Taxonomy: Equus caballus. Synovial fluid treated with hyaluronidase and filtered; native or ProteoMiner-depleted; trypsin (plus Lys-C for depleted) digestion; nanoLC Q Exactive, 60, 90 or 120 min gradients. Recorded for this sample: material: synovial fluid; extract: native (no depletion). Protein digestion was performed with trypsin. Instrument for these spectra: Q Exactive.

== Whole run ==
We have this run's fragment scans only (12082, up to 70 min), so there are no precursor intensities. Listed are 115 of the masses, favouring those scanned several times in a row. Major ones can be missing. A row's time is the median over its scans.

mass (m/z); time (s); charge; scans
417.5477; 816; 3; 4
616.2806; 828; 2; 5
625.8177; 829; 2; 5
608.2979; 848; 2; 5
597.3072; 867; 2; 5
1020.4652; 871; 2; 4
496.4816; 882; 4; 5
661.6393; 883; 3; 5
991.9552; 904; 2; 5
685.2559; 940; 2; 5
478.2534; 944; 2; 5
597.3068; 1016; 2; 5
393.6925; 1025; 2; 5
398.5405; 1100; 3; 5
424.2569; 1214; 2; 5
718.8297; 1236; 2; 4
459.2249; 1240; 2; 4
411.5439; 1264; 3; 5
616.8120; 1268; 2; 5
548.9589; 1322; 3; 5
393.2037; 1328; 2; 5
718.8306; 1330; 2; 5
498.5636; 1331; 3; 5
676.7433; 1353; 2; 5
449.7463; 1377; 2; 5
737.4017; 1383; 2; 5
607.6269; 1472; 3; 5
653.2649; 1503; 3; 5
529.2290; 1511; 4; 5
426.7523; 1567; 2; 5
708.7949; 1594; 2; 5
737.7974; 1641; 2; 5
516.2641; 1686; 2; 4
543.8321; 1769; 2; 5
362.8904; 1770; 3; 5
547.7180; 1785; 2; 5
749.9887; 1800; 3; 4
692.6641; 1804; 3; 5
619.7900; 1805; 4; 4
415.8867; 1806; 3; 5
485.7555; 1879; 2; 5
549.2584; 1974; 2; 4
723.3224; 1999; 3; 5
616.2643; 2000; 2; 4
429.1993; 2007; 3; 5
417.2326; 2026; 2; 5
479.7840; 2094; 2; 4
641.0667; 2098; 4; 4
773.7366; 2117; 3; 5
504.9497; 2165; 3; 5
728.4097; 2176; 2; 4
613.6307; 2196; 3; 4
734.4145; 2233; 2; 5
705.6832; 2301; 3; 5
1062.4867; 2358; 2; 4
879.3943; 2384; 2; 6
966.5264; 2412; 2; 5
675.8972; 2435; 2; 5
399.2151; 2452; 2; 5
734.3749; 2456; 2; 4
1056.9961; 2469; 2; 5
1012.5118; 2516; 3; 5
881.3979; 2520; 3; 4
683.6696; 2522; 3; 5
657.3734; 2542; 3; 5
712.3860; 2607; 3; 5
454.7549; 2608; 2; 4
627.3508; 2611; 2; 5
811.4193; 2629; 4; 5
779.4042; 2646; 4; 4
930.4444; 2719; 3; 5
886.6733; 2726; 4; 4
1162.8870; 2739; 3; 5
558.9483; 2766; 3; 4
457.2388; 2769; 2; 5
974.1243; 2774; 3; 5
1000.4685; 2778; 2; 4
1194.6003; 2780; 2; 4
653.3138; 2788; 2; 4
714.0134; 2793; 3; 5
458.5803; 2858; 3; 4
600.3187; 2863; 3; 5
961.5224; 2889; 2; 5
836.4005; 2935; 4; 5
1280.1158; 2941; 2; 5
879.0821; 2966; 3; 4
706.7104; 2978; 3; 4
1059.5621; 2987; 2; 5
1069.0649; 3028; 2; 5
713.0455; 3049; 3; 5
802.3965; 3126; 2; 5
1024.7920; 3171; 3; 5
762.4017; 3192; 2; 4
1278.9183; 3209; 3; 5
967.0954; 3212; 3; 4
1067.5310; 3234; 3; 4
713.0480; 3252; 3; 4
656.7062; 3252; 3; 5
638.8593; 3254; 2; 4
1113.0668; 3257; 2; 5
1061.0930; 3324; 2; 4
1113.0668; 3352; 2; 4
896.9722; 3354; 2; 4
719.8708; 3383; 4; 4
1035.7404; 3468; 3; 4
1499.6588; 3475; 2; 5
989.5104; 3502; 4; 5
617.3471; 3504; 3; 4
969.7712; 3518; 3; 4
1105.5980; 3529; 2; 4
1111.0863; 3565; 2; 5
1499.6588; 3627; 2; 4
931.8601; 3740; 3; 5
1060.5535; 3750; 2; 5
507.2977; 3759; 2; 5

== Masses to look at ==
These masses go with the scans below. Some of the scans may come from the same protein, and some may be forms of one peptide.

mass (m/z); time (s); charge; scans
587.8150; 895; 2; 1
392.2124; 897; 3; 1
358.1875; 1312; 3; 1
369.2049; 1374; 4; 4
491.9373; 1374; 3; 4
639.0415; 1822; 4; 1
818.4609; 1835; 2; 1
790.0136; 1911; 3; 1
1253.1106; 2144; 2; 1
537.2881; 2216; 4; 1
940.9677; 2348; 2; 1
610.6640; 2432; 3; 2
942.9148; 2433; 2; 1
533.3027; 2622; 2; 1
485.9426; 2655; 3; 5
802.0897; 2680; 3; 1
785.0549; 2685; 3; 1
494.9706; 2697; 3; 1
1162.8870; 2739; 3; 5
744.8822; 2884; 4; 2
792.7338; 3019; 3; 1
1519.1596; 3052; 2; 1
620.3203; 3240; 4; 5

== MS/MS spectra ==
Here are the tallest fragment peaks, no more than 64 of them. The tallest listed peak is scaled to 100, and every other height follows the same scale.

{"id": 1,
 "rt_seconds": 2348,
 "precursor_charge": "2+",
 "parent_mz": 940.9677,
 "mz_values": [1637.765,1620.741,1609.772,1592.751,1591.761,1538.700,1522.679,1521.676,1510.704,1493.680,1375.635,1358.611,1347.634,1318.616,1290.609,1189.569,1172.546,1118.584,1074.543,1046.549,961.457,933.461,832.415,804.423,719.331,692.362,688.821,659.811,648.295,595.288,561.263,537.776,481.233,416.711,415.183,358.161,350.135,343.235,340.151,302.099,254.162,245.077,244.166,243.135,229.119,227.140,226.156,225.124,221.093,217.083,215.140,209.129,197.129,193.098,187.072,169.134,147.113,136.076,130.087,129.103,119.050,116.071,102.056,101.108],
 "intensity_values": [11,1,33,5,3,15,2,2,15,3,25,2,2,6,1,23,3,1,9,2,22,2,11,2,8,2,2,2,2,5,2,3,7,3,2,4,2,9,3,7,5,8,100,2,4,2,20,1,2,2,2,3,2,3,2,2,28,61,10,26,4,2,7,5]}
Fragment matches: 147.113 is y1 +K | 244.166 is y2 +P | 343.235 is y3 +V | 692.362 is y6 +EGY | 254.162 is b2 +RP | 561.263 is b4 +C(+57.02)F | 648.295 is b5 +S | 719.331 is b6 +A | 832.415 is b7 +L | 961.457 is b8 +E | 481.233 is b8^2 | 1074.543 is b9 +L | 537.776 is b9^2 | 1189.569 is b10 +D | 595.288 is b10^2 | 1318.616 is b11 +E | 659.811 is b11^2 | 1375.635 is b12 +G | 1538.700 is b13 +Y | 1637.765 is b14 +V | 129.103 is y1-18 | 130.087 is y1-17 | 226.156 is y2-18 | 227.140 is y2-17 | 1609.772 is y14-18 | 1172.546 is b10-17 | 1358.611 is b12-17 | 1521.676 is b13-17 | 1620.741 is b14-17 | 804.423 is a7 | 933.461 is a8 | 1046.549 is a9 | 1347.634 is a12 | 1510.704 is a13 | 169.134 is internal VP-28 | 187.072 is internal EG | 193.098 is internal GY-28 | 197.129 is internal VP | 215.140 is internal LE-28 | 217.083 is internal DE-28 | 221.093 is internal GY | 225.124 is internal LE-18 | 229.119 is internal LD | 243.135 is internal LE | 245.077 is internal DE | 302.099 is internal DEG | 340.151 is internal ELD-18 | 350.135 is internal EGY | 358.161 is internal ELD | 415.183 is internal LDEG | 101.108 is Imm-K | 102.056 is Imm-E | 136.076 is Imm-Y | 1522.679 is b13-17 iso1
Best hit: RPC(+57.02)FSALELDEGYVPK
Chance of being right: 0.99
Alternative assignments: none

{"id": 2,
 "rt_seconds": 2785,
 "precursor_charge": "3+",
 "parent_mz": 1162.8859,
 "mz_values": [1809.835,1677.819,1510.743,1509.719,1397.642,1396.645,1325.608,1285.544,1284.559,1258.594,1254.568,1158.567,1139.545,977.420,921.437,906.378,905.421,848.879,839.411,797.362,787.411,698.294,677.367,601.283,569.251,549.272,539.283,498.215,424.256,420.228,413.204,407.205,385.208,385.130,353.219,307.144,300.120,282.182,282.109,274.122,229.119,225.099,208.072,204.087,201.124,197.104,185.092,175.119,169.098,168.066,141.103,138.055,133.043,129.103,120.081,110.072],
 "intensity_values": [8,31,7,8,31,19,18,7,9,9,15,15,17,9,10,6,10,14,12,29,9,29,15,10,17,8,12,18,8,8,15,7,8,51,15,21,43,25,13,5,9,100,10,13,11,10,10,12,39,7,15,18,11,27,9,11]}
Fragment matches: 307.144 is y2 +C(+57.02)K | 420.228 is y3 +I | 549.272 is y4 +E | 677.367 is y5 +K | 921.437 is y7 +ED | 1139.545 is y9 +FA | 1254.568 is y10 +D | 1325.608 is y11 +A | 1396.645 is y12 +A | 1509.719 is y13 +L | 1677.819 is y15 +PA | 839.411 is y15^2 | 225.099 is b2 +SH | 385.130 is b3 +C(+57.02) | 498.215 is b4 +I | 569.251 is b5 +A | 698.294 is b6 +E | 797.362 is b7 +V | 1284.559 is b11 | 1397.642 is b12 +L | 848.879 is b15^2 +PSD | 1809.835 is b16 +L | 905.421 is b16^2 | 129.103 is y1-18 | 197.104 is a2 | 141.103 is internal PA-28 | 169.098 is internal PA | 185.092 is internal PS | 201.124 is internal EV-28 | 229.119 is internal EV | 274.122 is internal C(+57.02)I | 282.109 is internal PSD-18 | 282.182 is internal LPA | 300.120 is internal PSD | 353.219 is internal PALA | 413.204 is internal DLPS | 424.256 is internal PALAA | 539.283 is internal PALAAD | 110.072 is Imm-H | 120.081 is Imm-F | 133.043 is Imm-C(cam)
Best hit: SHC(+57.02)IAEVKEDDLPSDLPALAADFAEDKEIC(+57.02)K
Chance of being right: 0.99
Alternative assignments: none

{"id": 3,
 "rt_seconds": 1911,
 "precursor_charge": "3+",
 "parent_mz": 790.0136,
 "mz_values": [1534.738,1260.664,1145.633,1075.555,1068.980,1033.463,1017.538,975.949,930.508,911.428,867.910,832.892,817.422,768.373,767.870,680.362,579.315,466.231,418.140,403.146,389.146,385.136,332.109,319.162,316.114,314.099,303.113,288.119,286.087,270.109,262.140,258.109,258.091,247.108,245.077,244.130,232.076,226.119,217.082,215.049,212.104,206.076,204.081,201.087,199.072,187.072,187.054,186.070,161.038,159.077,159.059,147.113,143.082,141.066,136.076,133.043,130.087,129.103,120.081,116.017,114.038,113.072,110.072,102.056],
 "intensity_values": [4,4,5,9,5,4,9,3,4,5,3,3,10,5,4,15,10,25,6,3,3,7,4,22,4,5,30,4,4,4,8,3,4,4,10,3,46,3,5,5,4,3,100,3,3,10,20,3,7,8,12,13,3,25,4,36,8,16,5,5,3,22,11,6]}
Fragment matches: 147.113 is y1 +K | 262.140 is y2 +D | 319.162 is y3 +G | 466.231 is y4 +F | 579.315 is y5 +L | 680.362 is y6 +T | 817.422 is y7 +H | 930.508 is y8 +L | 1017.538 is y9 +S | 1145.633 is y10 +K | 1260.664 is y11 +D | 1534.738 is y13 +NC(+57.02) | 767.870 is y13^2 | 867.910 is y15^2 +AE | 911.428 is y16^2 +S | 975.949 is y17^2 +E | 1033.463 is y18^2 +D | 1068.980 is y19^2 +A | 232.076 is b2 +C(+57.02)A | 303.113 is b3 +A | 418.140 is b4 +D | 129.103 is y1-18 | 130.087 is y1-17 | 244.130 is y2-18 | 133.043 is a1 | 204.081 is a2 | 141.066 is internal SA-18 | 143.082 is internal AA | 159.077 is internal SA | 187.072 is internal AD | 199.072 is internal ES-18 | 201.087 is internal AE | 217.082 is internal ES | 245.077 is internal DE | 258.109 is internal AAD | 270.109 is internal ESA-18 | 288.119 is internal ESA | 314.099 is internal DES-18 | 316.114 is internal ADE | 332.109 is internal DES | 403.146 is internal ADES | 102.056 is Imm-E | 110.072 is Imm-H | 120.081 is Imm-F | 768.373 is y13^2 iso1
Best hit: C(+57.02)AADESAENC(+57.02)DKSLHTLFGDK
Chance of being right: 0.99
Alternative assignments: none

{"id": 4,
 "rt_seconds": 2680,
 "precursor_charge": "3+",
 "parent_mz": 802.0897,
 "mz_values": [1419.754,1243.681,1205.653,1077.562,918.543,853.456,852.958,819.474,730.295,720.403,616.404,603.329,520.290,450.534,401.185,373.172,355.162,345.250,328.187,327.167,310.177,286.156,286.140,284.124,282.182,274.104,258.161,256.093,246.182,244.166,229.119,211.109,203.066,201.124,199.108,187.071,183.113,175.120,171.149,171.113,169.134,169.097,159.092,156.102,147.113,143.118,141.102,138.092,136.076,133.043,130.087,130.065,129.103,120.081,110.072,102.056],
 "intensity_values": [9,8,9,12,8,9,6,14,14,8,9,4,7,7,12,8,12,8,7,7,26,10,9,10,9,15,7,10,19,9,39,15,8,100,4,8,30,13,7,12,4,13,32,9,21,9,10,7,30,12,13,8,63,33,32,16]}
Fragment matches: 147.113 is y1 +K | 246.182 is y2 +V | 345.250 is y3 +V | 616.404 is y6 +GTL | 1077.562 is y10 | 1205.653 is y11 +K | 603.329 is y11^2 | 1419.754 is y13 +DV | 852.958 is y15^2 +WV | 229.119 is b2 +EV | 328.187 is b3 +V | 129.103 is y1-18 | 130.087 is y1-17 | 211.109 is b2-18 | 310.177 is b3-18 | 102.056 is a1 | 201.124 is a2 | 143.118 is internal VA-28 | 171.113 is internal VA | 187.071 is internal AD | 203.066 is internal DS | 256.093 is internal ADS-18 | 258.161 is internal VW-28 | 274.104 is internal ADS | 286.140 is internal VAD | 286.156 is internal VW | 373.172 is internal VADS | 401.185 is internal WVD | 133.043 is Imm-C(cam) | 159.092 is Imm-W | 853.456 is y15^2 iso1
Best hit: EVVADSVWVDVKDSC(+57.02)VGTLVVK
Chance of being right: 0.90
Alternative assignments: none

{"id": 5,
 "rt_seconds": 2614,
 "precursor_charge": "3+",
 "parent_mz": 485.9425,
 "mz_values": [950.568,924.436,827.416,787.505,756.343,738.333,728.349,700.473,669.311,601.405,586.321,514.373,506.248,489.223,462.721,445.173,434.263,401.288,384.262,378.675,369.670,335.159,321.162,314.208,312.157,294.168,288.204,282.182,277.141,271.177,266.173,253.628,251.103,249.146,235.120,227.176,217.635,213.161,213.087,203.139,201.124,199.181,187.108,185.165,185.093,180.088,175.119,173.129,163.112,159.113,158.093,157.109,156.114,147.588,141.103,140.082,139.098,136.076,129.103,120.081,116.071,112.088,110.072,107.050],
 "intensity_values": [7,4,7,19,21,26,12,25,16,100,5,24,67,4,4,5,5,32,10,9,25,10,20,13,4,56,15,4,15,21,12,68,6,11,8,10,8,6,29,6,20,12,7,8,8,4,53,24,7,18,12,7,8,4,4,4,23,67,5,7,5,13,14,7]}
Fragment matches: 175.119 is y1 +R | 288.204 is y2 +L | 401.288 is y3 +L | 514.373 is y4 +L | 601.405 is y5 +S | 700.473 is y6 +V | 787.505 is y7 +S | 950.568 is y8 +Y | 294.168 is b2 +RH | 147.588 is b2^2 | 506.248 is b4 +PD | 253.628 is b4^2 | 669.311 is b5 +Y | 335.159 is b5^2 | 756.343 is b6 +S | 378.675 is b6^2 | 157.109 is y1-18 | 158.093 is y1-17 | 271.177 is y2-17 | 384.262 is y3-17 | 277.141 is b2-17 | 187.108 is b3-18^2 | 489.223 is b4-17 | 738.333 is b6-18 | 369.670 is b6-18^2 | 924.436 is b8-18 | 462.721 is b8-18^2 | 266.173 is a2 | 728.349 is a6 | 173.129 is internal SL-28 | 185.093 is internal PD-28 | 199.181 is internal LL-28 | 201.124 is internal SL | 213.087 is internal PD | 227.176 is internal LL | 235.120 is internal HP | 251.103 is internal YS | 314.208 is internal SLL | 110.072 is Imm-H | 112.088 is Imm-R-17 | 136.076 is Imm-Y
Best hit: RHPDYSVSLLLR
Chance of being right: 0.99
Alternative assignments: none

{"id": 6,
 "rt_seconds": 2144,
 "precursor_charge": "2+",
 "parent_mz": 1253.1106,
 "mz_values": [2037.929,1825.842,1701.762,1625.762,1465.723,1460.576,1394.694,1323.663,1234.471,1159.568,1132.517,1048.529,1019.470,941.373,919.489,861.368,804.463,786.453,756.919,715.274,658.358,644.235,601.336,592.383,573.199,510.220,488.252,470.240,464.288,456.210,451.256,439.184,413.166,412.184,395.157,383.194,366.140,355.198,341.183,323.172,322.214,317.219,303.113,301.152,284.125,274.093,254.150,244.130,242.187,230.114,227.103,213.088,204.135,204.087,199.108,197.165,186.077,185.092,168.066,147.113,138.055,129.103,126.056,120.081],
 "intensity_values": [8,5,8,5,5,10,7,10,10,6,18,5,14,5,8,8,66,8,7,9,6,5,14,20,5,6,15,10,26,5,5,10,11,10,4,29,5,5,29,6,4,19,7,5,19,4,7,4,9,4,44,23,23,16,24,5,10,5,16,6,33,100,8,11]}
Fragment matches: 147.113 is y1 +K | 204.135 is y2 +G | 317.219 is y3 +L | 464.288 is y4 +F | 592.383 is y5 +K | 804.463 is y7 +PD | 919.489 is y8 +D | 1048.529 is y9 +E | 1323.663 is y11 +FQ | 1394.694 is y12 +A | 1465.723 is y13 +A | 1625.762 is y14 +C(+57.02) | 1825.842 is y16 +AQ(+0.98) | 2037.929 is y18 +PD | 1019.470 is y18^2 | 1132.517 is y20^2 +PE | 242.187 is b2 +LK | 1701.762 is b15 | 129.103 is y1-18 | 786.453 is y7-18 | 1159.568 is y10-17 | 322.214 is b3-17 | 451.256 is b4-17 | 284.125 is internal PDA | 303.113 is internal C(+57.02)AA | 341.183 is internal PDK | 355.198 is internal KPE | 413.166 is internal EPDA | 439.184 is internal PEPD | 456.210 is internal DPDK | 488.252 is internal PDKF | 510.220 is internal PEPDA | 573.199 is internal PDAQ(+0.98)C(+57.02) | 601.336 is internal PDKFL | 644.235 is internal PDAQ(+0.98)C(+57.02)A | 658.358 is internal PDKFLG | 120.081 is Imm-F
Best hit: LKPEPDAQ(+0.98)C(+57.02)AAFQEDPDKFLGK
Chance of being right: 0.98
Alternative assignments: none

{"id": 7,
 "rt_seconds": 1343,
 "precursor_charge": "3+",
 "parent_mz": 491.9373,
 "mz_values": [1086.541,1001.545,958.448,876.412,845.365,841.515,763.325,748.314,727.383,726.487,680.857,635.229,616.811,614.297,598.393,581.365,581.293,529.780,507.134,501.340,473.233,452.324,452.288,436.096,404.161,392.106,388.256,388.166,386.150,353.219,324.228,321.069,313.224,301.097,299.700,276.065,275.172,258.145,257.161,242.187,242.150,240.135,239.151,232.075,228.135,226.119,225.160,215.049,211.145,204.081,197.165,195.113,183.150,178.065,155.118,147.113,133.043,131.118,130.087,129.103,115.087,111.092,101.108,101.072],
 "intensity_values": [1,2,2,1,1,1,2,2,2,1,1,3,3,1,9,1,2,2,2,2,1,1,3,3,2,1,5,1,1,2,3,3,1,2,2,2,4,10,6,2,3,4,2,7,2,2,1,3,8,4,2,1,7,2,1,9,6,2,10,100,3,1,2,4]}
Fragment matches: 147.113 is y1 +K | 275.172 is y2 +Q | 388.256 is y3 +L | 501.340 is y4 +L | 598.393 is y5 +P | 299.700 is y5^2 | 726.487 is y6 +K | 841.515 is y7 +D | 1001.545 is y8 +C(+57.02) | 581.293 is y9^2 +C(+57.02) | 616.811 is y10^2 +A | 680.857 is y11^2 +K | 242.187 is b2 +LK | 313.224 is b3 +A | 748.314 is b6 +C(+57.02)C(+57.02)D | 876.412 is b7 +K | 1086.541 is b9 +PL | 129.103 is y1-18 | 130.087 is y1-17 | 257.161 is y2-18 | 258.145 is y2-17 | 581.365 is y5-17 | 225.160 is b2-17 | 324.228 is internal PLL | 392.106 is internal AC(+57.02)C(+57.02) | 404.161 is internal C(+57.02)DK | 436.096 is internal C(+57.02)C(+57.02)D | 452.288 is internal PLLQ | 452.324 is internal KPLL | 507.134 is internal AC(+57.02)C(+57.02)D | 101.072 is Imm-Q | 101.108 is Imm-K | 133.043 is Imm-C(cam)
Best hit: LKAC(+57.02)C(+57.02)DKPLLQK
Chance of being right: 0.99
Alternative assignments: none

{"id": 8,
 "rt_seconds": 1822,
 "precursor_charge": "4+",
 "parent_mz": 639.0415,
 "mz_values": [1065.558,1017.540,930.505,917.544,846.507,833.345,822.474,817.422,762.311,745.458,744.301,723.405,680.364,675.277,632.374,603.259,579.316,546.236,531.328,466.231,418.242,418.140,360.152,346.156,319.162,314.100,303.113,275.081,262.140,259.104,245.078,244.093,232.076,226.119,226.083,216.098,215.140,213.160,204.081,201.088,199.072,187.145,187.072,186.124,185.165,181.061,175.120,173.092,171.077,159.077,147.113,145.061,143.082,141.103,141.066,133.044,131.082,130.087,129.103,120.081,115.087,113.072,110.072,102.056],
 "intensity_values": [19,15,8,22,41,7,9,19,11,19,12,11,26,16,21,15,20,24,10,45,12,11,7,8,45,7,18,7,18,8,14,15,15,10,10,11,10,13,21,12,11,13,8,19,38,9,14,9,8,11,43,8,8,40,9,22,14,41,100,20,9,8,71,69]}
Fragment matches: 147.113 is y1 +K | 262.140 is y2 +D | 319.162 is y3 +G | 466.231 is y4 +F | 579.316 is y5 +L | 680.364 is y6 +T | 817.422 is y7 +H | 930.505 is y8 +L | 1017.540 is y9 +S | 546.236 is b5 | 675.277 is b6 +E | 762.311 is b7 +S | 833.345 is b8 +A | 129.103 is y1-18 | 130.087 is y1-17 | 744.301 is b7-18 | 303.113 is internal C(+57.02)AA | 418.140 is internal C(+57.02)AAD | 102.056 is Imm-E | 110.072 is Imm-H | 120.081 is Imm-F | 133.044 is Imm-C(cam)
Best hit: KC(+57.02)AADESAENC(+57.02)DK(+57.02)SLHTLFGDK
Chance of being right: 0.35
Alternative assignments: KC(+57.02)AADESAE(+57.02)NC(+57.02)DKSLHTLFGDK (0.25); KC(+57.02)AADESAENC(+57.02)D(+57.02)KSLHTLFGDK (0.15)

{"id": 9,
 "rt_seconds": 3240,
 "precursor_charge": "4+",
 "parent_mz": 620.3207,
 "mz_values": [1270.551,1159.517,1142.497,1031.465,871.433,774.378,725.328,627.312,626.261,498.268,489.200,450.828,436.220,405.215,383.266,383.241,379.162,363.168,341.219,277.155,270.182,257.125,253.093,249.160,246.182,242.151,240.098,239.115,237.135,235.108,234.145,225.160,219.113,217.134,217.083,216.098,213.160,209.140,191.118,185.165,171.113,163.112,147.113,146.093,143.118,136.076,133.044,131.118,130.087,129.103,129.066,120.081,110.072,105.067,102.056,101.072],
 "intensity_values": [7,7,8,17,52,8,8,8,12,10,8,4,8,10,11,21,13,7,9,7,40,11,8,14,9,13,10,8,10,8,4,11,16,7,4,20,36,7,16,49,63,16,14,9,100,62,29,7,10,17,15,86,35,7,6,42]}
Fragment matches: 147.113 is y1 +K | 246.182 is y2 +V | 383.241 is y3 +H | 498.268 is y4 +D | 627.312 is y5 +E | 774.378 is y6 +F | 871.433 is y7 +P | 436.220 is y7^2 | 1031.465 is y8 +C(+57.02) | 1159.517 is y9 +Q | 171.113 is b2 +GL | 270.182 is b3 +V | 383.266 is b4 +L | 129.103 is y1-18 | 130.087 is y1-17 | 1142.497 is y9-17 | 1270.551 is y10-17 | 143.118 is a2 | 185.165 is internal LV-28 | 191.118 is internal AF-28 | 209.140 is internal HV-28 | 213.160 is internal LV | 216.098 is internal SQ | 219.113 is internal AF | 235.108 is internal FS | 237.135 is internal HV | 242.151 is internal LQ | 249.160 is internal YL-28 | 253.093 is internal DH | 257.125 is internal QQ | 277.155 is internal YL | 363.168 is internal FSQ | 379.162 is internal SQY | 405.215 is internal QYL | 489.200 is internal PFED | 626.261 is internal PFEDH | 725.328 is internal PFEDHV | 101.072 is Imm-Q | 102.056 is Imm-E | 110.072 is Imm-H | 120.081 is Imm-F | 133.044 is Imm-C(cam) | 136.076 is Imm-Y
Best hit: GLVLVAFSQYLQQC(+57.02)PFEDHVK
Chance of being right: 0.99
Alternative assignments: none

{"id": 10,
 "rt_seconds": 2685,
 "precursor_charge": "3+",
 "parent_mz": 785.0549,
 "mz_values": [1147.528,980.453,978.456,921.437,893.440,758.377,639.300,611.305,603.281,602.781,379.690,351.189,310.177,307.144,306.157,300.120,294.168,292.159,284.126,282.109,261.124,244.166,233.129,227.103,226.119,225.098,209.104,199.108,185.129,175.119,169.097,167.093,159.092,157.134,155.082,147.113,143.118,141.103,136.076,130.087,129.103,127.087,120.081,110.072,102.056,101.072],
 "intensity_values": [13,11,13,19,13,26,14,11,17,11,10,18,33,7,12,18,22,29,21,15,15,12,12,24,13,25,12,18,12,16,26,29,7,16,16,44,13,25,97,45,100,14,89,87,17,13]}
Fragment matches: 147.113 is y1 +K | 310.177 is y2 +Y | 639.300 is y5 +AEE | 351.189 is b2 +(+57.02)-RH | 611.305 is b4 +PY | 306.157 is b4^2 | 758.377 is b5 +F | 379.690 is b5^2 | 921.437 is b6 +Y | 978.456 is b7 +G | 602.781 is b9^2 +PE | 893.440 is b14^2 | 129.103 is y1-18 | 130.087 is y1-17 | 167.093 is b2-18^2 | 127.087 is internal GP-28 | 155.082 is internal GP | 199.108 is internal PE-28 | 209.104 is internal HA | 227.103 is internal PE | 233.129 is internal PY-28 | 261.124 is internal PY | 284.126 is internal GPE | 102.056 is Imm-E | 110.072 is Imm-H | 120.081 is Imm-F | 136.076 is Imm-Y
Best hit: (+57.02)-RHPYFYGPELLFHAEEYK
Chance of being right: 0.45
Alternative assignments: RH(+57.02)PYFYGPELLFHAEEYK (0.25)

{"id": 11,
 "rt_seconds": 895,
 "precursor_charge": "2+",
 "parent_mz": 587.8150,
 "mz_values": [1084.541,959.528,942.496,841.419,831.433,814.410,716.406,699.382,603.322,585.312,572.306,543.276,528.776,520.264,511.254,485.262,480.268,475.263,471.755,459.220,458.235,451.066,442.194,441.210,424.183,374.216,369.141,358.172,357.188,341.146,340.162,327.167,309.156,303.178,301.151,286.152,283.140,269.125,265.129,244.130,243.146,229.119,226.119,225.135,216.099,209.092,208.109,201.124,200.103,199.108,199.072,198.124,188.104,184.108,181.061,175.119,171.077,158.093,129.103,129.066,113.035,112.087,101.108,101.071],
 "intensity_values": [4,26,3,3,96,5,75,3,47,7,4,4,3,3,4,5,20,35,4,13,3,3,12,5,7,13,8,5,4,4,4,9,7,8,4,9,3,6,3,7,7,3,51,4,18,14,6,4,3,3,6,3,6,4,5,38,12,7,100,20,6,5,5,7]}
Fragment matches: 175.119 is y1 +R | 303.178 is y2 +Q | 374.216 is y3 +A | 475.263 is y4 +T | 603.322 is y5 +Q | 716.406 is y6 +L | 831.433 is y7 +D | 959.528 is y8 +K | 480.268 is y8^2 | 216.099 is b2 +TN | 459.220 is b4 +KD | 572.306 is b5 +L | 158.093 is y1-17 | 286.152 is y2-17 | 357.188 is y3-17 | 458.235 is y4-17 | 585.312 is y5-18 | 699.382 is y6-17 | 814.410 is y7-17 | 942.496 is y8-17 | 471.755 is y8-17^2 | 528.776 is y9-17^2 | 199.072 is b2-17 | 327.167 is b3-17 | 441.210 is b4-18 | 442.194 is b4-17 | 188.104 is a2 | 200.103 is internal AQ | 201.124 is internal DL-28 | 229.119 is internal DL | 243.146 is internal NK | 244.130 is internal KD | 283.140 is internal QTA-18 | 301.151 is internal QTA | 358.172 is internal NKD | 101.071 is Imm-Q | 101.108 is Imm-K | 112.087 is Imm-R-17
Best hit: TNKDLQTAQR
Chance of being right: 0.99
Alternative assignments: none

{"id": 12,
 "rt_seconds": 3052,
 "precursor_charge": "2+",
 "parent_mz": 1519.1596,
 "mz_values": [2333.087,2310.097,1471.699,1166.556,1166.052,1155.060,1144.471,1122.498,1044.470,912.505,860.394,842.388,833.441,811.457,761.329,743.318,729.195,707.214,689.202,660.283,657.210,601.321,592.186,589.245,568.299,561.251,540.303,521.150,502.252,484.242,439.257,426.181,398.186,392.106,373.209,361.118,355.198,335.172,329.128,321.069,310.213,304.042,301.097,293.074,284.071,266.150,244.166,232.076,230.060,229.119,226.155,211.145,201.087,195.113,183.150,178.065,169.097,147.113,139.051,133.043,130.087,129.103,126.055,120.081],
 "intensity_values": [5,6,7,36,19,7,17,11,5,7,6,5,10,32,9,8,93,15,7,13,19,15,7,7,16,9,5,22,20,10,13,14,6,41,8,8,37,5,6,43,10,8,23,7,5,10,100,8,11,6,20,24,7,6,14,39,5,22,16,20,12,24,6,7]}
Fragment matches: 147.113 is y1 +K | 244.166 is y2 +P | 373.209 is y3 +E | 502.252 is y4 +E | 601.321 is y5 +V | 811.457 is y7 +PL | 912.505 is y8 +T | 1471.699 is y12 | 1166.052 is y20^2 | 321.069 is b2 +C(+57.02)C(+57.02) | 392.106 is b3 +A | 521.150 is b4 +E | 592.186 is b5 +A | 707.214 is b6 +D | 129.103 is y1-18 | 130.087 is y1-17 | 226.155 is y2-18 | 355.198 is y3-18 | 484.242 is y4-18 | 689.202 is b6-18 | 133.043 is a1 | 293.074 is a2 | 169.097 is internal PA | 183.150 is internal PL-28 | 195.113 is internal PP | 201.087 is internal AE | 211.145 is internal PL | 229.119 is internal VE | 232.076 is internal C(+57.02)A | 266.150 is internal PPA | 310.213 is internal PLV | 329.128 is internal PAC(+57.02) | 361.118 is internal C(+57.02)AE | 426.181 is internal PPAC(+57.02) | 439.257 is internal PLVE | 568.299 is internal PLVEE | 589.245 is internal PPAC(+57.02)Y | 660.283 is internal PPAC(+57.02)YA | 120.081 is Imm-F | 1166.556 is y20^2 iso1
Best hit: C(+57.02)C(+57.02)AEADPPAC(+57.02)YATVFDQFTPLVEEPK and a sodium ion in place of a proton (+21.982 Da), position not fixed by the fragments
Chance of being right: 0.90
Alternative assignments: none

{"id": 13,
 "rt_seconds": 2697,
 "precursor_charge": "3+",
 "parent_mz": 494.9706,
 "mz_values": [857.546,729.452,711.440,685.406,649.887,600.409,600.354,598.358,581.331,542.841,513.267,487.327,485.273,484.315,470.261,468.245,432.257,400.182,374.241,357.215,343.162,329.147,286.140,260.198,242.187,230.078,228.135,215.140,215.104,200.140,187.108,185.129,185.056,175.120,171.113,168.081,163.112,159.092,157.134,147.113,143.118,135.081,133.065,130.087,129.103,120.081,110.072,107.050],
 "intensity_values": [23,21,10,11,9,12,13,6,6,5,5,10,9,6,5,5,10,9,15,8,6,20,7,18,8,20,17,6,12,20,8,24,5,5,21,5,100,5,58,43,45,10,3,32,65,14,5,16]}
Fragment matches: 147.113 is y1 +K | 260.198 is y2 +I | 374.241 is y3 +N | 487.327 is y4 +L | 600.409 is y5 +L | 729.452 is y6 +E | 857.546 is y7 +K | 542.841 is y9^2 +NI | 600.354 is y10^2 +D | 649.887 is y11^2 +V | 685.406 is y12^2 +A | 185.129 is b2 +LA | 513.267 is b5 +VDN | 129.103 is y1-18 | 130.087 is y1-17 | 242.187 is y2-18 | 357.215 is y3-17 | 711.440 is y6-18 | 157.134 is a2 | 485.273 is a5 | 286.140 is internal AVD | 329.147 is internal VDN | 343.162 is internal DNI | 400.182 is internal AVDN | 470.261 is internal ELLN | 484.315 is internal IKEL
Best hit: LAVDNIKELLNIK
Chance of being right: 0.99
Alternative assignments: none

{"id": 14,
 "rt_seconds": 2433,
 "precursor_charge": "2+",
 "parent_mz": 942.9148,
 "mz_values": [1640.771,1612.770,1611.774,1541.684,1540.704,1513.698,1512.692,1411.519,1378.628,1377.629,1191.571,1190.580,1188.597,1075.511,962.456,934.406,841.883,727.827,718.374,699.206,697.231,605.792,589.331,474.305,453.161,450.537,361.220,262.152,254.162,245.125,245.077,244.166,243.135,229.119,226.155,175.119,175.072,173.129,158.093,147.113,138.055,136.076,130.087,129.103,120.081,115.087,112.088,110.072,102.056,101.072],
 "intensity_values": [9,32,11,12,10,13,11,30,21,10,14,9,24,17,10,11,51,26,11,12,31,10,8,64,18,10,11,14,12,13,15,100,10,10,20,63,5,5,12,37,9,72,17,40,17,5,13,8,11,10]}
Fragment matches: 175.119 is y1 +R | 262.152 is y2 +S | 361.220 is y3 +V | 474.305 is y4 +I | 589.331 is y5 +D | 718.374 is y6 +E | 1075.511 is y9 +MPE | 1188.597 is y10 +I | 453.161 is b4 | 697.231 is b6 +ED | 1411.519 is b12 | 158.093 is y1-17 | 245.125 is y2-17 | 934.406 is precursor-17^2 | 102.056 is Imm-E | 112.088 is Imm-R-17
Best hit: SDLDEDIMPEEDIVSR with a sodium ion in place of a proton (+21.982 Da) (unlocalised)
Chance of being right: 0.90
Alternative assignments: none

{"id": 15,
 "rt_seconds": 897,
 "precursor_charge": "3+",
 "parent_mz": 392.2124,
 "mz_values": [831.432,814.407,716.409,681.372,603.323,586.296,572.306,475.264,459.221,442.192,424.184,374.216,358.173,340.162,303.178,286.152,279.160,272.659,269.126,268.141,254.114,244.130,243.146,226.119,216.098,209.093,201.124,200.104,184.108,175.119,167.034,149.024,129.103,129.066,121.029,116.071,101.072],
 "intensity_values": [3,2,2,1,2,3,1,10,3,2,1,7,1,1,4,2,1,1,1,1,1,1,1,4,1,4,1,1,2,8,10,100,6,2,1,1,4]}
The same neutral mass as scan 11, at another charge and at about the same time. Shared peaks include scan 11's b5, y1, y2, y3, y4, y5, y6 and y7.
Fragment matches: 175.119 is y1 +R | 303.178 is y2 +Q | 374.216 is y3 +A | 475.264 is y4 +T | 603.323 is y5 +Q | 716.409 is y6 +L | 831.432 is y7 +D | 216.098 is b2 +TN | 459.221 is b4 +KD | 572.306 is b5 +L | 286.152 is y2-17 | 586.296 is y5-17 | 814.407 is y7-17 | 442.192 is b4-17 | 358.173 is internal NKD | 101.072 is Imm-Q
Best hit: TNKDLQTAQR
Chance of being right: 0.99
Alternative assignments: none

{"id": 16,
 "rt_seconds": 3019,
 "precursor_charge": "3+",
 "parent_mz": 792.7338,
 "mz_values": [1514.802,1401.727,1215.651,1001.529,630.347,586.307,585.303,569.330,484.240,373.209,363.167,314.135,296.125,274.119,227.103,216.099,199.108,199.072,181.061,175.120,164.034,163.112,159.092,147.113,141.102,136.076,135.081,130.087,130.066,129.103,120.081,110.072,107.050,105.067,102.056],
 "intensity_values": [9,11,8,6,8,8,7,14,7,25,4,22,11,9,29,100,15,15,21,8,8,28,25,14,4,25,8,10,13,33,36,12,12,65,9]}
Fragment matches: 147.113 is y1 +K | 373.209 is y3 +PE | 630.347 is y5 +KE | 1215.651 is y10 | 1401.727 is y11 +W | 1514.802 is y12 +L | 216.099 is b2 +SQ | 363.167 is b3 +F | 129.103 is y1-18 | 130.087 is y1-17 | 484.240 is y4-18 | 199.072 is b2-17 | 199.108 is internal PE-28 | 227.103 is internal PE | 274.119 is internal SW | 296.125 is internal PES-18 | 314.135 is internal PES | 102.056 is Imm-E | 120.081 is Imm-F | 159.092 is Imm-W
Best hit: SQFPESWLWTIEELKEPEK
Chance of being right: 0.99
Alternative assignments: none

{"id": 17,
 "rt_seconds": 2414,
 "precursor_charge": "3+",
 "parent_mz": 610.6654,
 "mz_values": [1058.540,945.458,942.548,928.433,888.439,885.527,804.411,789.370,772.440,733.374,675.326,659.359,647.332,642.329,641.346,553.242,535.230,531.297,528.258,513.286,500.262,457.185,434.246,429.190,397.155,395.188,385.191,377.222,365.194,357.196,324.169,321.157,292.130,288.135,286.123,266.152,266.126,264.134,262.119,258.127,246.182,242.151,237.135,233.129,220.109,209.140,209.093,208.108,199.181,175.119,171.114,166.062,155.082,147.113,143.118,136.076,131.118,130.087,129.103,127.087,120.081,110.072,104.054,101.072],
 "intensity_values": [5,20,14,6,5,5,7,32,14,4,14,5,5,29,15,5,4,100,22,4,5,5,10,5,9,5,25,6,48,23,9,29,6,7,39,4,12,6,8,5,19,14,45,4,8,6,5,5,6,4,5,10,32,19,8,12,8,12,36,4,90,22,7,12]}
Fragment matches: 147.113 is y1 +K | 246.182 is y2 +V | 377.222 is y3 +M | 434.246 is y4 +G | 531.297 is y5 +P | 266.152 is y5^2 | 659.359 is y6 +Q | 772.440 is y7 +I | 885.527 is y8 +L | 942.548 is y9 +G | 237.135 is b2 +VH | 365.194 is b3 +Q | 528.258 is b4 +Y | 675.326 is b5 +F | 789.370 is b6 +N | 395.188 is b6^2 | 888.439 is b7 +V | 945.458 is b8 +G | 1058.540 is b9 +L | 129.103 is y1-18 | 130.087 is y1-17 | 642.329 is y6-17 | 928.433 is b8-17 | 641.346 is b11-18^2 | 209.140 is a2 | 500.262 is a4 | 647.332 is a5 | 127.087 is internal PG-28 | 143.118 is internal GL-28 | 155.082 is internal PG | 171.114 is internal GL | 242.151 is internal IQ | 262.119 is internal FN | 264.134 is internal QY-28 | 266.126 is internal HQ | 286.123 is internal PGM | 292.130 is internal QY | 385.191 is internal PGMV | 429.190 is internal HQY | 553.242 is internal QYFN | 101.072 is Imm-Q | 104.054 is Imm-M | 110.072 is Imm-H | 120.081 is Imm-F | 136.076 is Imm-Y
Best hit: VHQYFNVGLIQPGMVK
Chance of being right: 0.99
Alternative assignments: none

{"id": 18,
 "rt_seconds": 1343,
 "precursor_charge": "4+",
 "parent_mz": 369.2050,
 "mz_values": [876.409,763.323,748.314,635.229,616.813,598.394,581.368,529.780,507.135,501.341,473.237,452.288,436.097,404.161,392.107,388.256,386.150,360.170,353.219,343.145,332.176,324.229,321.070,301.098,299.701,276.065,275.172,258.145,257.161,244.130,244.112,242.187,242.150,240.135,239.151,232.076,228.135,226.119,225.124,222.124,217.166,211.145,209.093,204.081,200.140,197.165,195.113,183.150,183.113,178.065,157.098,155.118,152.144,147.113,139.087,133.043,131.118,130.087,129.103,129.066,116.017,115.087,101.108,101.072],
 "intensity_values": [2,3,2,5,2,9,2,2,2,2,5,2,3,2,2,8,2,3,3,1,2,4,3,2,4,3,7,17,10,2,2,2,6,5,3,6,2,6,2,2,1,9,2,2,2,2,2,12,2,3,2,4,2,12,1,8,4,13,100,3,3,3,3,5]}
Same neutral mass as scan 7, at another charge and at about the same time. The peaks in common include scan 7's b7, y1, y2, y3, y4, y5, y5^2 and y10^2.
Fragment matches: 147.113 is y1 +K | 275.172 is y2 +Q | 388.256 is y3 +L | 501.341 is y4 +L | 598.394 is y5 +P | 299.701 is y5^2 | 616.813 is y10^2 | 242.187 is b2 +LK | 748.314 is b6 | 876.409 is b7 +K | 129.103 is y1-18 | 130.087 is y1-17 | 257.161 is y2-18 | 258.145 is y2-17 | 581.368 is y5-17 | 324.229 is internal PLL | 360.170 is internal KAC(+57.02) | 392.107 is internal AC(+57.02)C(+57.02) | 404.161 is internal C(+57.02)DK | 436.097 is internal C(+57.02)C(+57.02)D | 452.288 is internal PLLQ | 507.135 is internal AC(+57.02)C(+57.02)D | 101.072 is Imm-Q | 101.108 is Imm-K | 133.043 is Imm-C(cam)
Best hit: LKAC(+57.02)C(+57.02)DKPLLQK
Chance of being right: 0.99
Alternative assignments: none

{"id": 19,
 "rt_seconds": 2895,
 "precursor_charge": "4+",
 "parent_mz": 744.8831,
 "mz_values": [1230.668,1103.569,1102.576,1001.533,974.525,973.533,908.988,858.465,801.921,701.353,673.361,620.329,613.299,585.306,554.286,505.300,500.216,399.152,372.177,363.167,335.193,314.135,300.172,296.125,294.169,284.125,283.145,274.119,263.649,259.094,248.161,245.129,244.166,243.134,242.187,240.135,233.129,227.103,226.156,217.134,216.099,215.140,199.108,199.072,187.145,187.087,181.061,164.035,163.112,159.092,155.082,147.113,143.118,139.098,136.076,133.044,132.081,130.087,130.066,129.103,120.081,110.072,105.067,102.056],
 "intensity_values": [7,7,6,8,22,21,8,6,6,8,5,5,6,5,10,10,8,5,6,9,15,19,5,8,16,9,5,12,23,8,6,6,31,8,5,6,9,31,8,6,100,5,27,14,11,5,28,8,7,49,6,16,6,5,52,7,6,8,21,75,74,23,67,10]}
Compared with scan 16, this peptide measures about 600.32 Da heavier. Shared peaks include scan 16's b2, b3 and y1. Moved by the same mass: scan 16's y3 to 973.533 (y9 here), y5 to 1230.668 (y11 here).
Fragment matches: 147.113 is y1 +K | 248.161 is y2 +T | 335.193 is y3 +S | 505.300 is y5 +GI | 973.533 is y9 | 1102.576 is y10 +E | 1230.668 is y11 +K | 1001.533 is y17^2 | 216.099 is b2 +SQ | 363.167 is b3 +F | 129.103 is y1-18 | 130.087 is y1-17 | 858.465 is y8-18 | 199.072 is b2-17 | 296.125 is internal PES-18 | 314.135 is internal PES | 372.177 is internal IEE | 500.216 is internal PESW | 613.299 is internal PESWL | 102.056 is Imm-E | 120.081 is Imm-F | 1103.569 is y10 iso1
Best hit: SQFPESWLWTIEELKEPEKNGISTK
Chance of being right: 0.90
Alternative assignments: none

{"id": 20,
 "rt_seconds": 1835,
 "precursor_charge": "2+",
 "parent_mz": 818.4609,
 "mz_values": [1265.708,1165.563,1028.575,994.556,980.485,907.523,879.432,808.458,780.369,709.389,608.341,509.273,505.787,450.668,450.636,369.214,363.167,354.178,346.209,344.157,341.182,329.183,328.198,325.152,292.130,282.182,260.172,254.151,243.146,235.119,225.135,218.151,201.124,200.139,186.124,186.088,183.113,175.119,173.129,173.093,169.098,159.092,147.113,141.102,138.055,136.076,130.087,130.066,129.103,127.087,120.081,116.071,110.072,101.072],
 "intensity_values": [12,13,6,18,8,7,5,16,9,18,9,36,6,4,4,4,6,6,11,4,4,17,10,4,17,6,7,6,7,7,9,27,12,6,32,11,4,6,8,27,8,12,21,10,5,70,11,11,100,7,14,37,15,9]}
Fragment matches: 147.113 is y1 +K | 218.151 is y2 +A | 346.209 is y3 +Q | 509.273 is y4 +Y | 608.341 is y5 +V | 709.389 is y6 +T | 808.458 is y7 +V | 907.523 is y8 +V | 994.556 is y9 +S | 1265.708 is y12 +GTL | 186.124 is b2 +GK | 243.146 is b3 +G | 1028.575 is b11 | 129.103 is y1-18 | 130.087 is y1-17 | 200.139 is y2-18 | 201.124 is y2-17 | 328.198 is y3-18 | 329.183 is y3-17 | 169.098 is b2-17 | 225.135 is b3-18 | 354.178 is b4-17 | 505.787 is b11-18^2 | 186.088 is internal GQ | 292.130 is internal YQ | 344.157 is internal GQGT | 363.167 is internal YQA | 101.072 is Imm-Q | 136.076 is Imm-Y
Best hit: GKGQGTLSVVTVYQAK
Chance of being right: 0.99
Alternative assignments: none

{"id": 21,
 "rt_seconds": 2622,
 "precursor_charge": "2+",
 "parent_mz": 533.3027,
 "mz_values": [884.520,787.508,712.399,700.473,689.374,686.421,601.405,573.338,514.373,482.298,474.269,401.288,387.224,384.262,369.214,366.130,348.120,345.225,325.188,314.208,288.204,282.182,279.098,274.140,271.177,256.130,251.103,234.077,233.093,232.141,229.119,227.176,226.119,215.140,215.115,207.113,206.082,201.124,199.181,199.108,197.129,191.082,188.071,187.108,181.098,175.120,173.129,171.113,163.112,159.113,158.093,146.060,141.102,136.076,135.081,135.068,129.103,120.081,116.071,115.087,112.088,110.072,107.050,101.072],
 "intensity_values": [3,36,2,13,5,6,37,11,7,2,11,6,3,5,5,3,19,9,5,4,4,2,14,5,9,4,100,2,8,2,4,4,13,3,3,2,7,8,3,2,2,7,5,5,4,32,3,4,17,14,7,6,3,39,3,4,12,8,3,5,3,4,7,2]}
Compared with scan 5, the neutral mass is about 390.21 Da lighter. The peaks in common include that scan's y1, y2, y3, y4, y5, y6 and y7. Shifted by that mass: that scan's b5 to 279.098 (b2 here), b6 to 366.130 (b3 here).
Fragment matches: 175.120 is y1 +R | 288.204 is y2 +L | 401.288 is y3 +L | 514.373 is y4 +L | 601.405 is y5 +S | 700.473 is y6 +V | 787.508 is y7 +S | 279.098 is b2 +DY | 366.130 is b3 +S | 158.093 is y1-17 | 271.177 is y2-17 | 384.262 is y3-17 | 348.120 is b3-18 | 251.103 is a2 | 159.113 is internal SV-28 | 173.129 is internal SL-28 | 187.108 is internal SV | 199.181 is internal LL-28 | 201.124 is internal SL | 227.176 is internal LL | 256.130 is internal SVS-18 | 274.140 is internal SVS | 314.208 is internal SLL | 387.224 is internal SVSL | 112.088 is Imm-R-17 | 136.076 is Imm-Y
Best hit: DYSVSLLLR
Chance of being right: 0.99
Alternative assignments: none

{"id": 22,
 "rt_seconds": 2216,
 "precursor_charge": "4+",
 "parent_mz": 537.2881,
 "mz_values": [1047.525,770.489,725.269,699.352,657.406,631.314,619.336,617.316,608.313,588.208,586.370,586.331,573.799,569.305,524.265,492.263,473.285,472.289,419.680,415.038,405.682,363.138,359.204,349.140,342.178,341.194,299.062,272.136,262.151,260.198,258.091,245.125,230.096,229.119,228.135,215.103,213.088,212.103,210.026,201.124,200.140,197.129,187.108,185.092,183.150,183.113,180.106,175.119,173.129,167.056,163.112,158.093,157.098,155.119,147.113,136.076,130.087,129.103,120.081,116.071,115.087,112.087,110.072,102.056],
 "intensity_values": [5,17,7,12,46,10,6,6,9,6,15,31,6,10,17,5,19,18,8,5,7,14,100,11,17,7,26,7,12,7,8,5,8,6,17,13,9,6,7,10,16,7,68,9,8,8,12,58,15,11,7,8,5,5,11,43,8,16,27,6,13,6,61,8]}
Fragment matches: 175.119 is y1 +R | 262.151 is y2 +S | 359.204 is y3 +P | 180.106 is y3^2 | 472.289 is y4 +L | 586.331 is y5 +N | 215.103 is b2 +DV | 573.799 is b10^2 | 631.314 is b11^2 +D | 158.093 is y1-17 | 245.125 is y2-17 | 341.194 is y3-18 | 342.178 is y3-17 | 228.135 is y4-17^2 | 569.305 is y5-17 | 492.263 is y9-17^2 | 187.108 is a2 | 157.098 is internal PS-28 | 173.129 is internal SI-28 | 183.113 is internal SI-18 | 185.092 is internal PS | 197.129 is internal VP | 201.124 is internal SI | 212.103 is internal PN | 229.119 is internal DL | 110.072 is Imm-H | 112.087 is Imm-R-17
Best hit: DVPNHKDLNLDVSINLPSR
Chance of being right: 0.90
Alternative assignments: none
Likely also present: LPC(+57.02)SENHLALALNR/3 at m/z 536.62, with 473.285 is y4 | 586.370 is y5 | 657.406 is y6 | 770.489 is y7

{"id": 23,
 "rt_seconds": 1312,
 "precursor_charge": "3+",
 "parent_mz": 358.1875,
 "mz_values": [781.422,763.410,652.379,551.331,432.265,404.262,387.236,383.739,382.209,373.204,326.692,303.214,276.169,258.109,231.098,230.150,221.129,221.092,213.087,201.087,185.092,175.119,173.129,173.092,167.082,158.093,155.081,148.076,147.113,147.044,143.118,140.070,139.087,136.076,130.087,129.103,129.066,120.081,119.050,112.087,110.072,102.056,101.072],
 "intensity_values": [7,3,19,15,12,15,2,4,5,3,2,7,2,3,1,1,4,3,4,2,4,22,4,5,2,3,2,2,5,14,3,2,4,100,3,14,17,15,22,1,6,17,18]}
Fragment matches: 175.119 is y1 +R | 303.214 is y2 +K | 404.262 is y3 +T | 551.331 is y4 +F | 276.169 is y4^2 | 652.379 is y5 +T | 326.692 is y5^2 | 781.422 is y6 +E | 221.092 is b2 +YG | 158.093 is y1-17 | 387.236 is y3-17 | 763.410 is y6-18 | 382.209 is y6-18^2 | 101.072 is internal GA-28 | 129.066 is internal GA | 173.092 is internal AE-28 | 201.087 is internal AE | 213.087 is internal ET-18 | 230.150 is internal TK | 231.098 is internal ET | 258.109 is internal GAE | 102.056 is Imm-E | 112.087 is Imm-R-17 | 120.081 is Imm-F | 136.076 is Imm-Y
Best hit: YGAETFTKR
Chance of being right: 0.99
Alternative assignments: none

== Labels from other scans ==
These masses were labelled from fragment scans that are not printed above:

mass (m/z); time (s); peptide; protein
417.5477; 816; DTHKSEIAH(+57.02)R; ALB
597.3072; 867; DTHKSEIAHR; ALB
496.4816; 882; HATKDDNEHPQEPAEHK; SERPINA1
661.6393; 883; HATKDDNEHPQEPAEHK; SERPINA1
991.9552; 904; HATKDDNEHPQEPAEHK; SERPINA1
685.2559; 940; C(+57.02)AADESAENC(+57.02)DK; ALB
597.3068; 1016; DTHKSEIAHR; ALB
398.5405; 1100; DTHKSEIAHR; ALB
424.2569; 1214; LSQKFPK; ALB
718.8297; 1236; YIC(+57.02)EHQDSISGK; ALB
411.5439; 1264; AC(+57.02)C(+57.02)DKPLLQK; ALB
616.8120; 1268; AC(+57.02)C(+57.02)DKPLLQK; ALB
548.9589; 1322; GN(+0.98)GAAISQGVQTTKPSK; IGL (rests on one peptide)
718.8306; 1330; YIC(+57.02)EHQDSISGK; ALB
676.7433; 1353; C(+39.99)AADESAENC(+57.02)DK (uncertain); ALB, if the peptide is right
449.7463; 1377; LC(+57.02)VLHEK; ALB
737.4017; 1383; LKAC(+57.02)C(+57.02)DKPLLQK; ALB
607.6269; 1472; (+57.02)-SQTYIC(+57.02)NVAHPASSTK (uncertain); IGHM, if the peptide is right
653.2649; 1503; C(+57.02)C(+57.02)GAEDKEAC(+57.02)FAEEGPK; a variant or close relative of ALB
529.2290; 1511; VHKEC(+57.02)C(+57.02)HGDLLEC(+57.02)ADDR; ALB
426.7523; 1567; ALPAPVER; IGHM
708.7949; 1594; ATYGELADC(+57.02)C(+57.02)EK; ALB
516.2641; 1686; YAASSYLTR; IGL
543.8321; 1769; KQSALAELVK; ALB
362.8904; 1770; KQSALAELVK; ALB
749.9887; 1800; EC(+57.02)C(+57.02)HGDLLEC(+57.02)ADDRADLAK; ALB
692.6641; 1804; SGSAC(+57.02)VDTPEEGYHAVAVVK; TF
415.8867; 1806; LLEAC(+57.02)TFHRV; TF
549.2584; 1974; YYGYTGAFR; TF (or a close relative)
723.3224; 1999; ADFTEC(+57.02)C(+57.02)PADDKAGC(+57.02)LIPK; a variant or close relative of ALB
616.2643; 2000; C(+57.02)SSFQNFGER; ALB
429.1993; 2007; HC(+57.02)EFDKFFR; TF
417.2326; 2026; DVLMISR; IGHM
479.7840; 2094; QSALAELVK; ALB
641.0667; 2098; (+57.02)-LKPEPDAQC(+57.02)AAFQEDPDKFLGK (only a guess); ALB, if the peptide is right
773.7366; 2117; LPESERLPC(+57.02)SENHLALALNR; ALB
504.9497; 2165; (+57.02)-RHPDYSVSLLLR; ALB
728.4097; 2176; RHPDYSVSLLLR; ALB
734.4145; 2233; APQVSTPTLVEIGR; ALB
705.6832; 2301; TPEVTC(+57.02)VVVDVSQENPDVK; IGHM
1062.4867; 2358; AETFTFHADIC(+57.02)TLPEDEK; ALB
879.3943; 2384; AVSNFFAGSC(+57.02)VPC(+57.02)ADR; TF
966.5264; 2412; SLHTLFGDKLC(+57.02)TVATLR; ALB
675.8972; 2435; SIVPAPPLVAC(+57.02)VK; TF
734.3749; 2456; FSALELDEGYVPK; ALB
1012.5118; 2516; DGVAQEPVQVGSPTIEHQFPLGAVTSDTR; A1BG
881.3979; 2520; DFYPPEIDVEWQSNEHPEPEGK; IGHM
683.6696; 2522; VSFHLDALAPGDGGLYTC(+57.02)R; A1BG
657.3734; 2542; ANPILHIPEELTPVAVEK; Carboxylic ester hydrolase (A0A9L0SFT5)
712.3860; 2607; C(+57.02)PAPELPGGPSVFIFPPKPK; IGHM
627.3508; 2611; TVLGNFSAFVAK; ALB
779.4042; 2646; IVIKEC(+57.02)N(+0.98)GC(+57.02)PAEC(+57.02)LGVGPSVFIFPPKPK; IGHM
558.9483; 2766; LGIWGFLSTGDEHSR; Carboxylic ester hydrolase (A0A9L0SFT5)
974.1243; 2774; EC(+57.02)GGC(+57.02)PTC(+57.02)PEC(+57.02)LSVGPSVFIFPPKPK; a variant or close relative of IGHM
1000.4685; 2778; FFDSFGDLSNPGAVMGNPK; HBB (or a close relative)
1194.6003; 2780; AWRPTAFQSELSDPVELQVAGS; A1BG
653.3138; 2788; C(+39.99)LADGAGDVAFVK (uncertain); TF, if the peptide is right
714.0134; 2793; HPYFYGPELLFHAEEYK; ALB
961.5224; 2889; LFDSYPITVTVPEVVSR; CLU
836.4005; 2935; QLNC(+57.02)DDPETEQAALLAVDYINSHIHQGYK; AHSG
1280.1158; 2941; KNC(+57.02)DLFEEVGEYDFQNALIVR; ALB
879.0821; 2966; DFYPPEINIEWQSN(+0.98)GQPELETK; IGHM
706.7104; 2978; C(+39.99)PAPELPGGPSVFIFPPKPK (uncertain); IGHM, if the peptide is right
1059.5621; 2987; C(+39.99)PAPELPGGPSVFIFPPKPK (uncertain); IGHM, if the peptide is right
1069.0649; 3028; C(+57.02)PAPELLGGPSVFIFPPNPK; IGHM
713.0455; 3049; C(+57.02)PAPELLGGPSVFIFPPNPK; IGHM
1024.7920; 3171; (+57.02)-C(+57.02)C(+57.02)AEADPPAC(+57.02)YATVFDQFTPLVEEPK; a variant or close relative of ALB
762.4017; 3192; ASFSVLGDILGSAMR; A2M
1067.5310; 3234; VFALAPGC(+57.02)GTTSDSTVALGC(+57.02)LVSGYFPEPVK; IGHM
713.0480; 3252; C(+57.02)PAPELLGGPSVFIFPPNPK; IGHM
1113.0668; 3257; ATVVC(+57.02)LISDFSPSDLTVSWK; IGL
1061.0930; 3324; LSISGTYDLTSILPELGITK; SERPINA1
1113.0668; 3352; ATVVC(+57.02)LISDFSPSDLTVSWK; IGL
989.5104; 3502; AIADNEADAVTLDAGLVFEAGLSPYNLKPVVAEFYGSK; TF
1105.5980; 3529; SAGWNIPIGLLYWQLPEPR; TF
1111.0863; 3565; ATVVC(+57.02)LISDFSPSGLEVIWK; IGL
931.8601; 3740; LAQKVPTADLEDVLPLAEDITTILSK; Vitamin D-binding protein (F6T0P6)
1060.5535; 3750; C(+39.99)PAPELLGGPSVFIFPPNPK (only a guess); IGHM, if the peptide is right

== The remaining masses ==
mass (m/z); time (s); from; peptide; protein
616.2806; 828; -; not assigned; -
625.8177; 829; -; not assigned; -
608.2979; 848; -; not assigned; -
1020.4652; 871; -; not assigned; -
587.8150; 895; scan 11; TNKDLQTAQR; Complement C3 (A0A9L0RG95)
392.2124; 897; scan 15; TNKDLQTAQR; Complement C3 (A0A9L0RG95)
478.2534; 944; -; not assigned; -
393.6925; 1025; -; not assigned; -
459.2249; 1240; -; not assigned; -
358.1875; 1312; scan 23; YGAETFTKR; Pregnancy zone protein (F6REX3)
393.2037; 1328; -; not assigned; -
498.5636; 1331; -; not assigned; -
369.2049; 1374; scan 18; LKAC(+57.02)C(+57.02)DKPLLQK; ALB
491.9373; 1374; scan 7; LKAC(+57.02)C(+57.02)DKPLLQK; ALB
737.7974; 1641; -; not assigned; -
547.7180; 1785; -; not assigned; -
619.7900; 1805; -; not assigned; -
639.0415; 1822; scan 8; KC(+57.02)AADESAENC(+57.02)DK(+57.02)SLHTLFGDK (only a guess); ALB, if the peptide is right
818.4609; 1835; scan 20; GKGQGTLSVVTVYQAK; a variant or close relative of Complement C3 (A0A9L0RG95)
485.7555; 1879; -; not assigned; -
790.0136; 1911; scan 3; C(+57.02)AADESAENC(+57.02)DKSLHTLFGDK; ALB
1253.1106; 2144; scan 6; LKPEPDAQ(+0.98)C(+57.02)AAFQEDPDKFLGK; ALB
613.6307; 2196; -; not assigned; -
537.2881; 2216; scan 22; DVPNHKDLNLDVSINLPSR; Complement C3 (A0A9L0RG95)
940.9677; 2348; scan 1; RPC(+57.02)FSALELDEGYVPK; ALB
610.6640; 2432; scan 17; VHQYFNVGLIQPGMVK; Complement C3 (A0A9L0RG95)
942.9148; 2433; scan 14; SDLDEDIMPEEDIVSR + a sodium ion in place of a proton (+21.982 Da) (site open); Complement C3 (A0A9L0RG95)
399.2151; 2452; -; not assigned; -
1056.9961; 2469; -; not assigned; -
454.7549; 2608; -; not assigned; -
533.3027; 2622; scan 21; DYSVSLLLR; ALB
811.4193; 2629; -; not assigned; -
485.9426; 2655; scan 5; RHPDYSVSLLLR; ALB
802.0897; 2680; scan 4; EVVADSVWVDVKDSC(+57.02)VGTLVVK; Complement C3 (A0A9L0RG95)
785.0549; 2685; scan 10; (+57.02)-RHPYFYGPELLFHAEEYK (only a guess); ALB, if the peptide is right
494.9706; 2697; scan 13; LAVDNIKELLNIK; Complement C2 (A0A3Q2IDE0)
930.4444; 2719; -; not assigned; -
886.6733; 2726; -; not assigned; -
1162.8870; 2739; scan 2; SHC(+57.02)IAEVKEDDLPSDLPALAADFAEDKEIC(+57.02)K; ALB
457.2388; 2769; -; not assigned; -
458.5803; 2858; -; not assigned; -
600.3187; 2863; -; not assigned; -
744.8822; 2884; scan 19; SQFPESWLWTIEELKEPEKNGISTK; Complement C3 (A0A9L0RG95)
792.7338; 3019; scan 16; SQFPESWLWTIEELKEPEK; Complement C3 (A0A9L0RG95)
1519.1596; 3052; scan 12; C(+57.02)C(+57.02)AEADPPAC(+57.02)YATVFDQFTPLVEEPK with a sodium ion in place of a proton (+21.982 Da) (unlocalised); a variant or close relative of ALB
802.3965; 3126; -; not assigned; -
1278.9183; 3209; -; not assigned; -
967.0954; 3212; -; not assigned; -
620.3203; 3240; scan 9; GLVLVAFSQYLQQC(+57.02)PFEDHVK; ALB
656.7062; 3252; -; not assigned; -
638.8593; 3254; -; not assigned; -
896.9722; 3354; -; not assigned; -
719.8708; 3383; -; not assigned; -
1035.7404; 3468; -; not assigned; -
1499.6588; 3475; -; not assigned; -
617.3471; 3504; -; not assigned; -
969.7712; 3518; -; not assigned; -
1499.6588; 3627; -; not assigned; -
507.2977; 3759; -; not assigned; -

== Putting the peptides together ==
- Scans 1, 2, 3, 5, 6, 7, 9, 12, 18 and 21: 9 peptides of Albumin (ALB, P35747) or of its close relatives. Scans 8 and 10 may belong here too.
- Scans 4, 11, 14, 15, 16, 17, 19, 20 and 22: 8 peptides of Complement C3 (C3, A0A9L0RG95) or of its close relatives.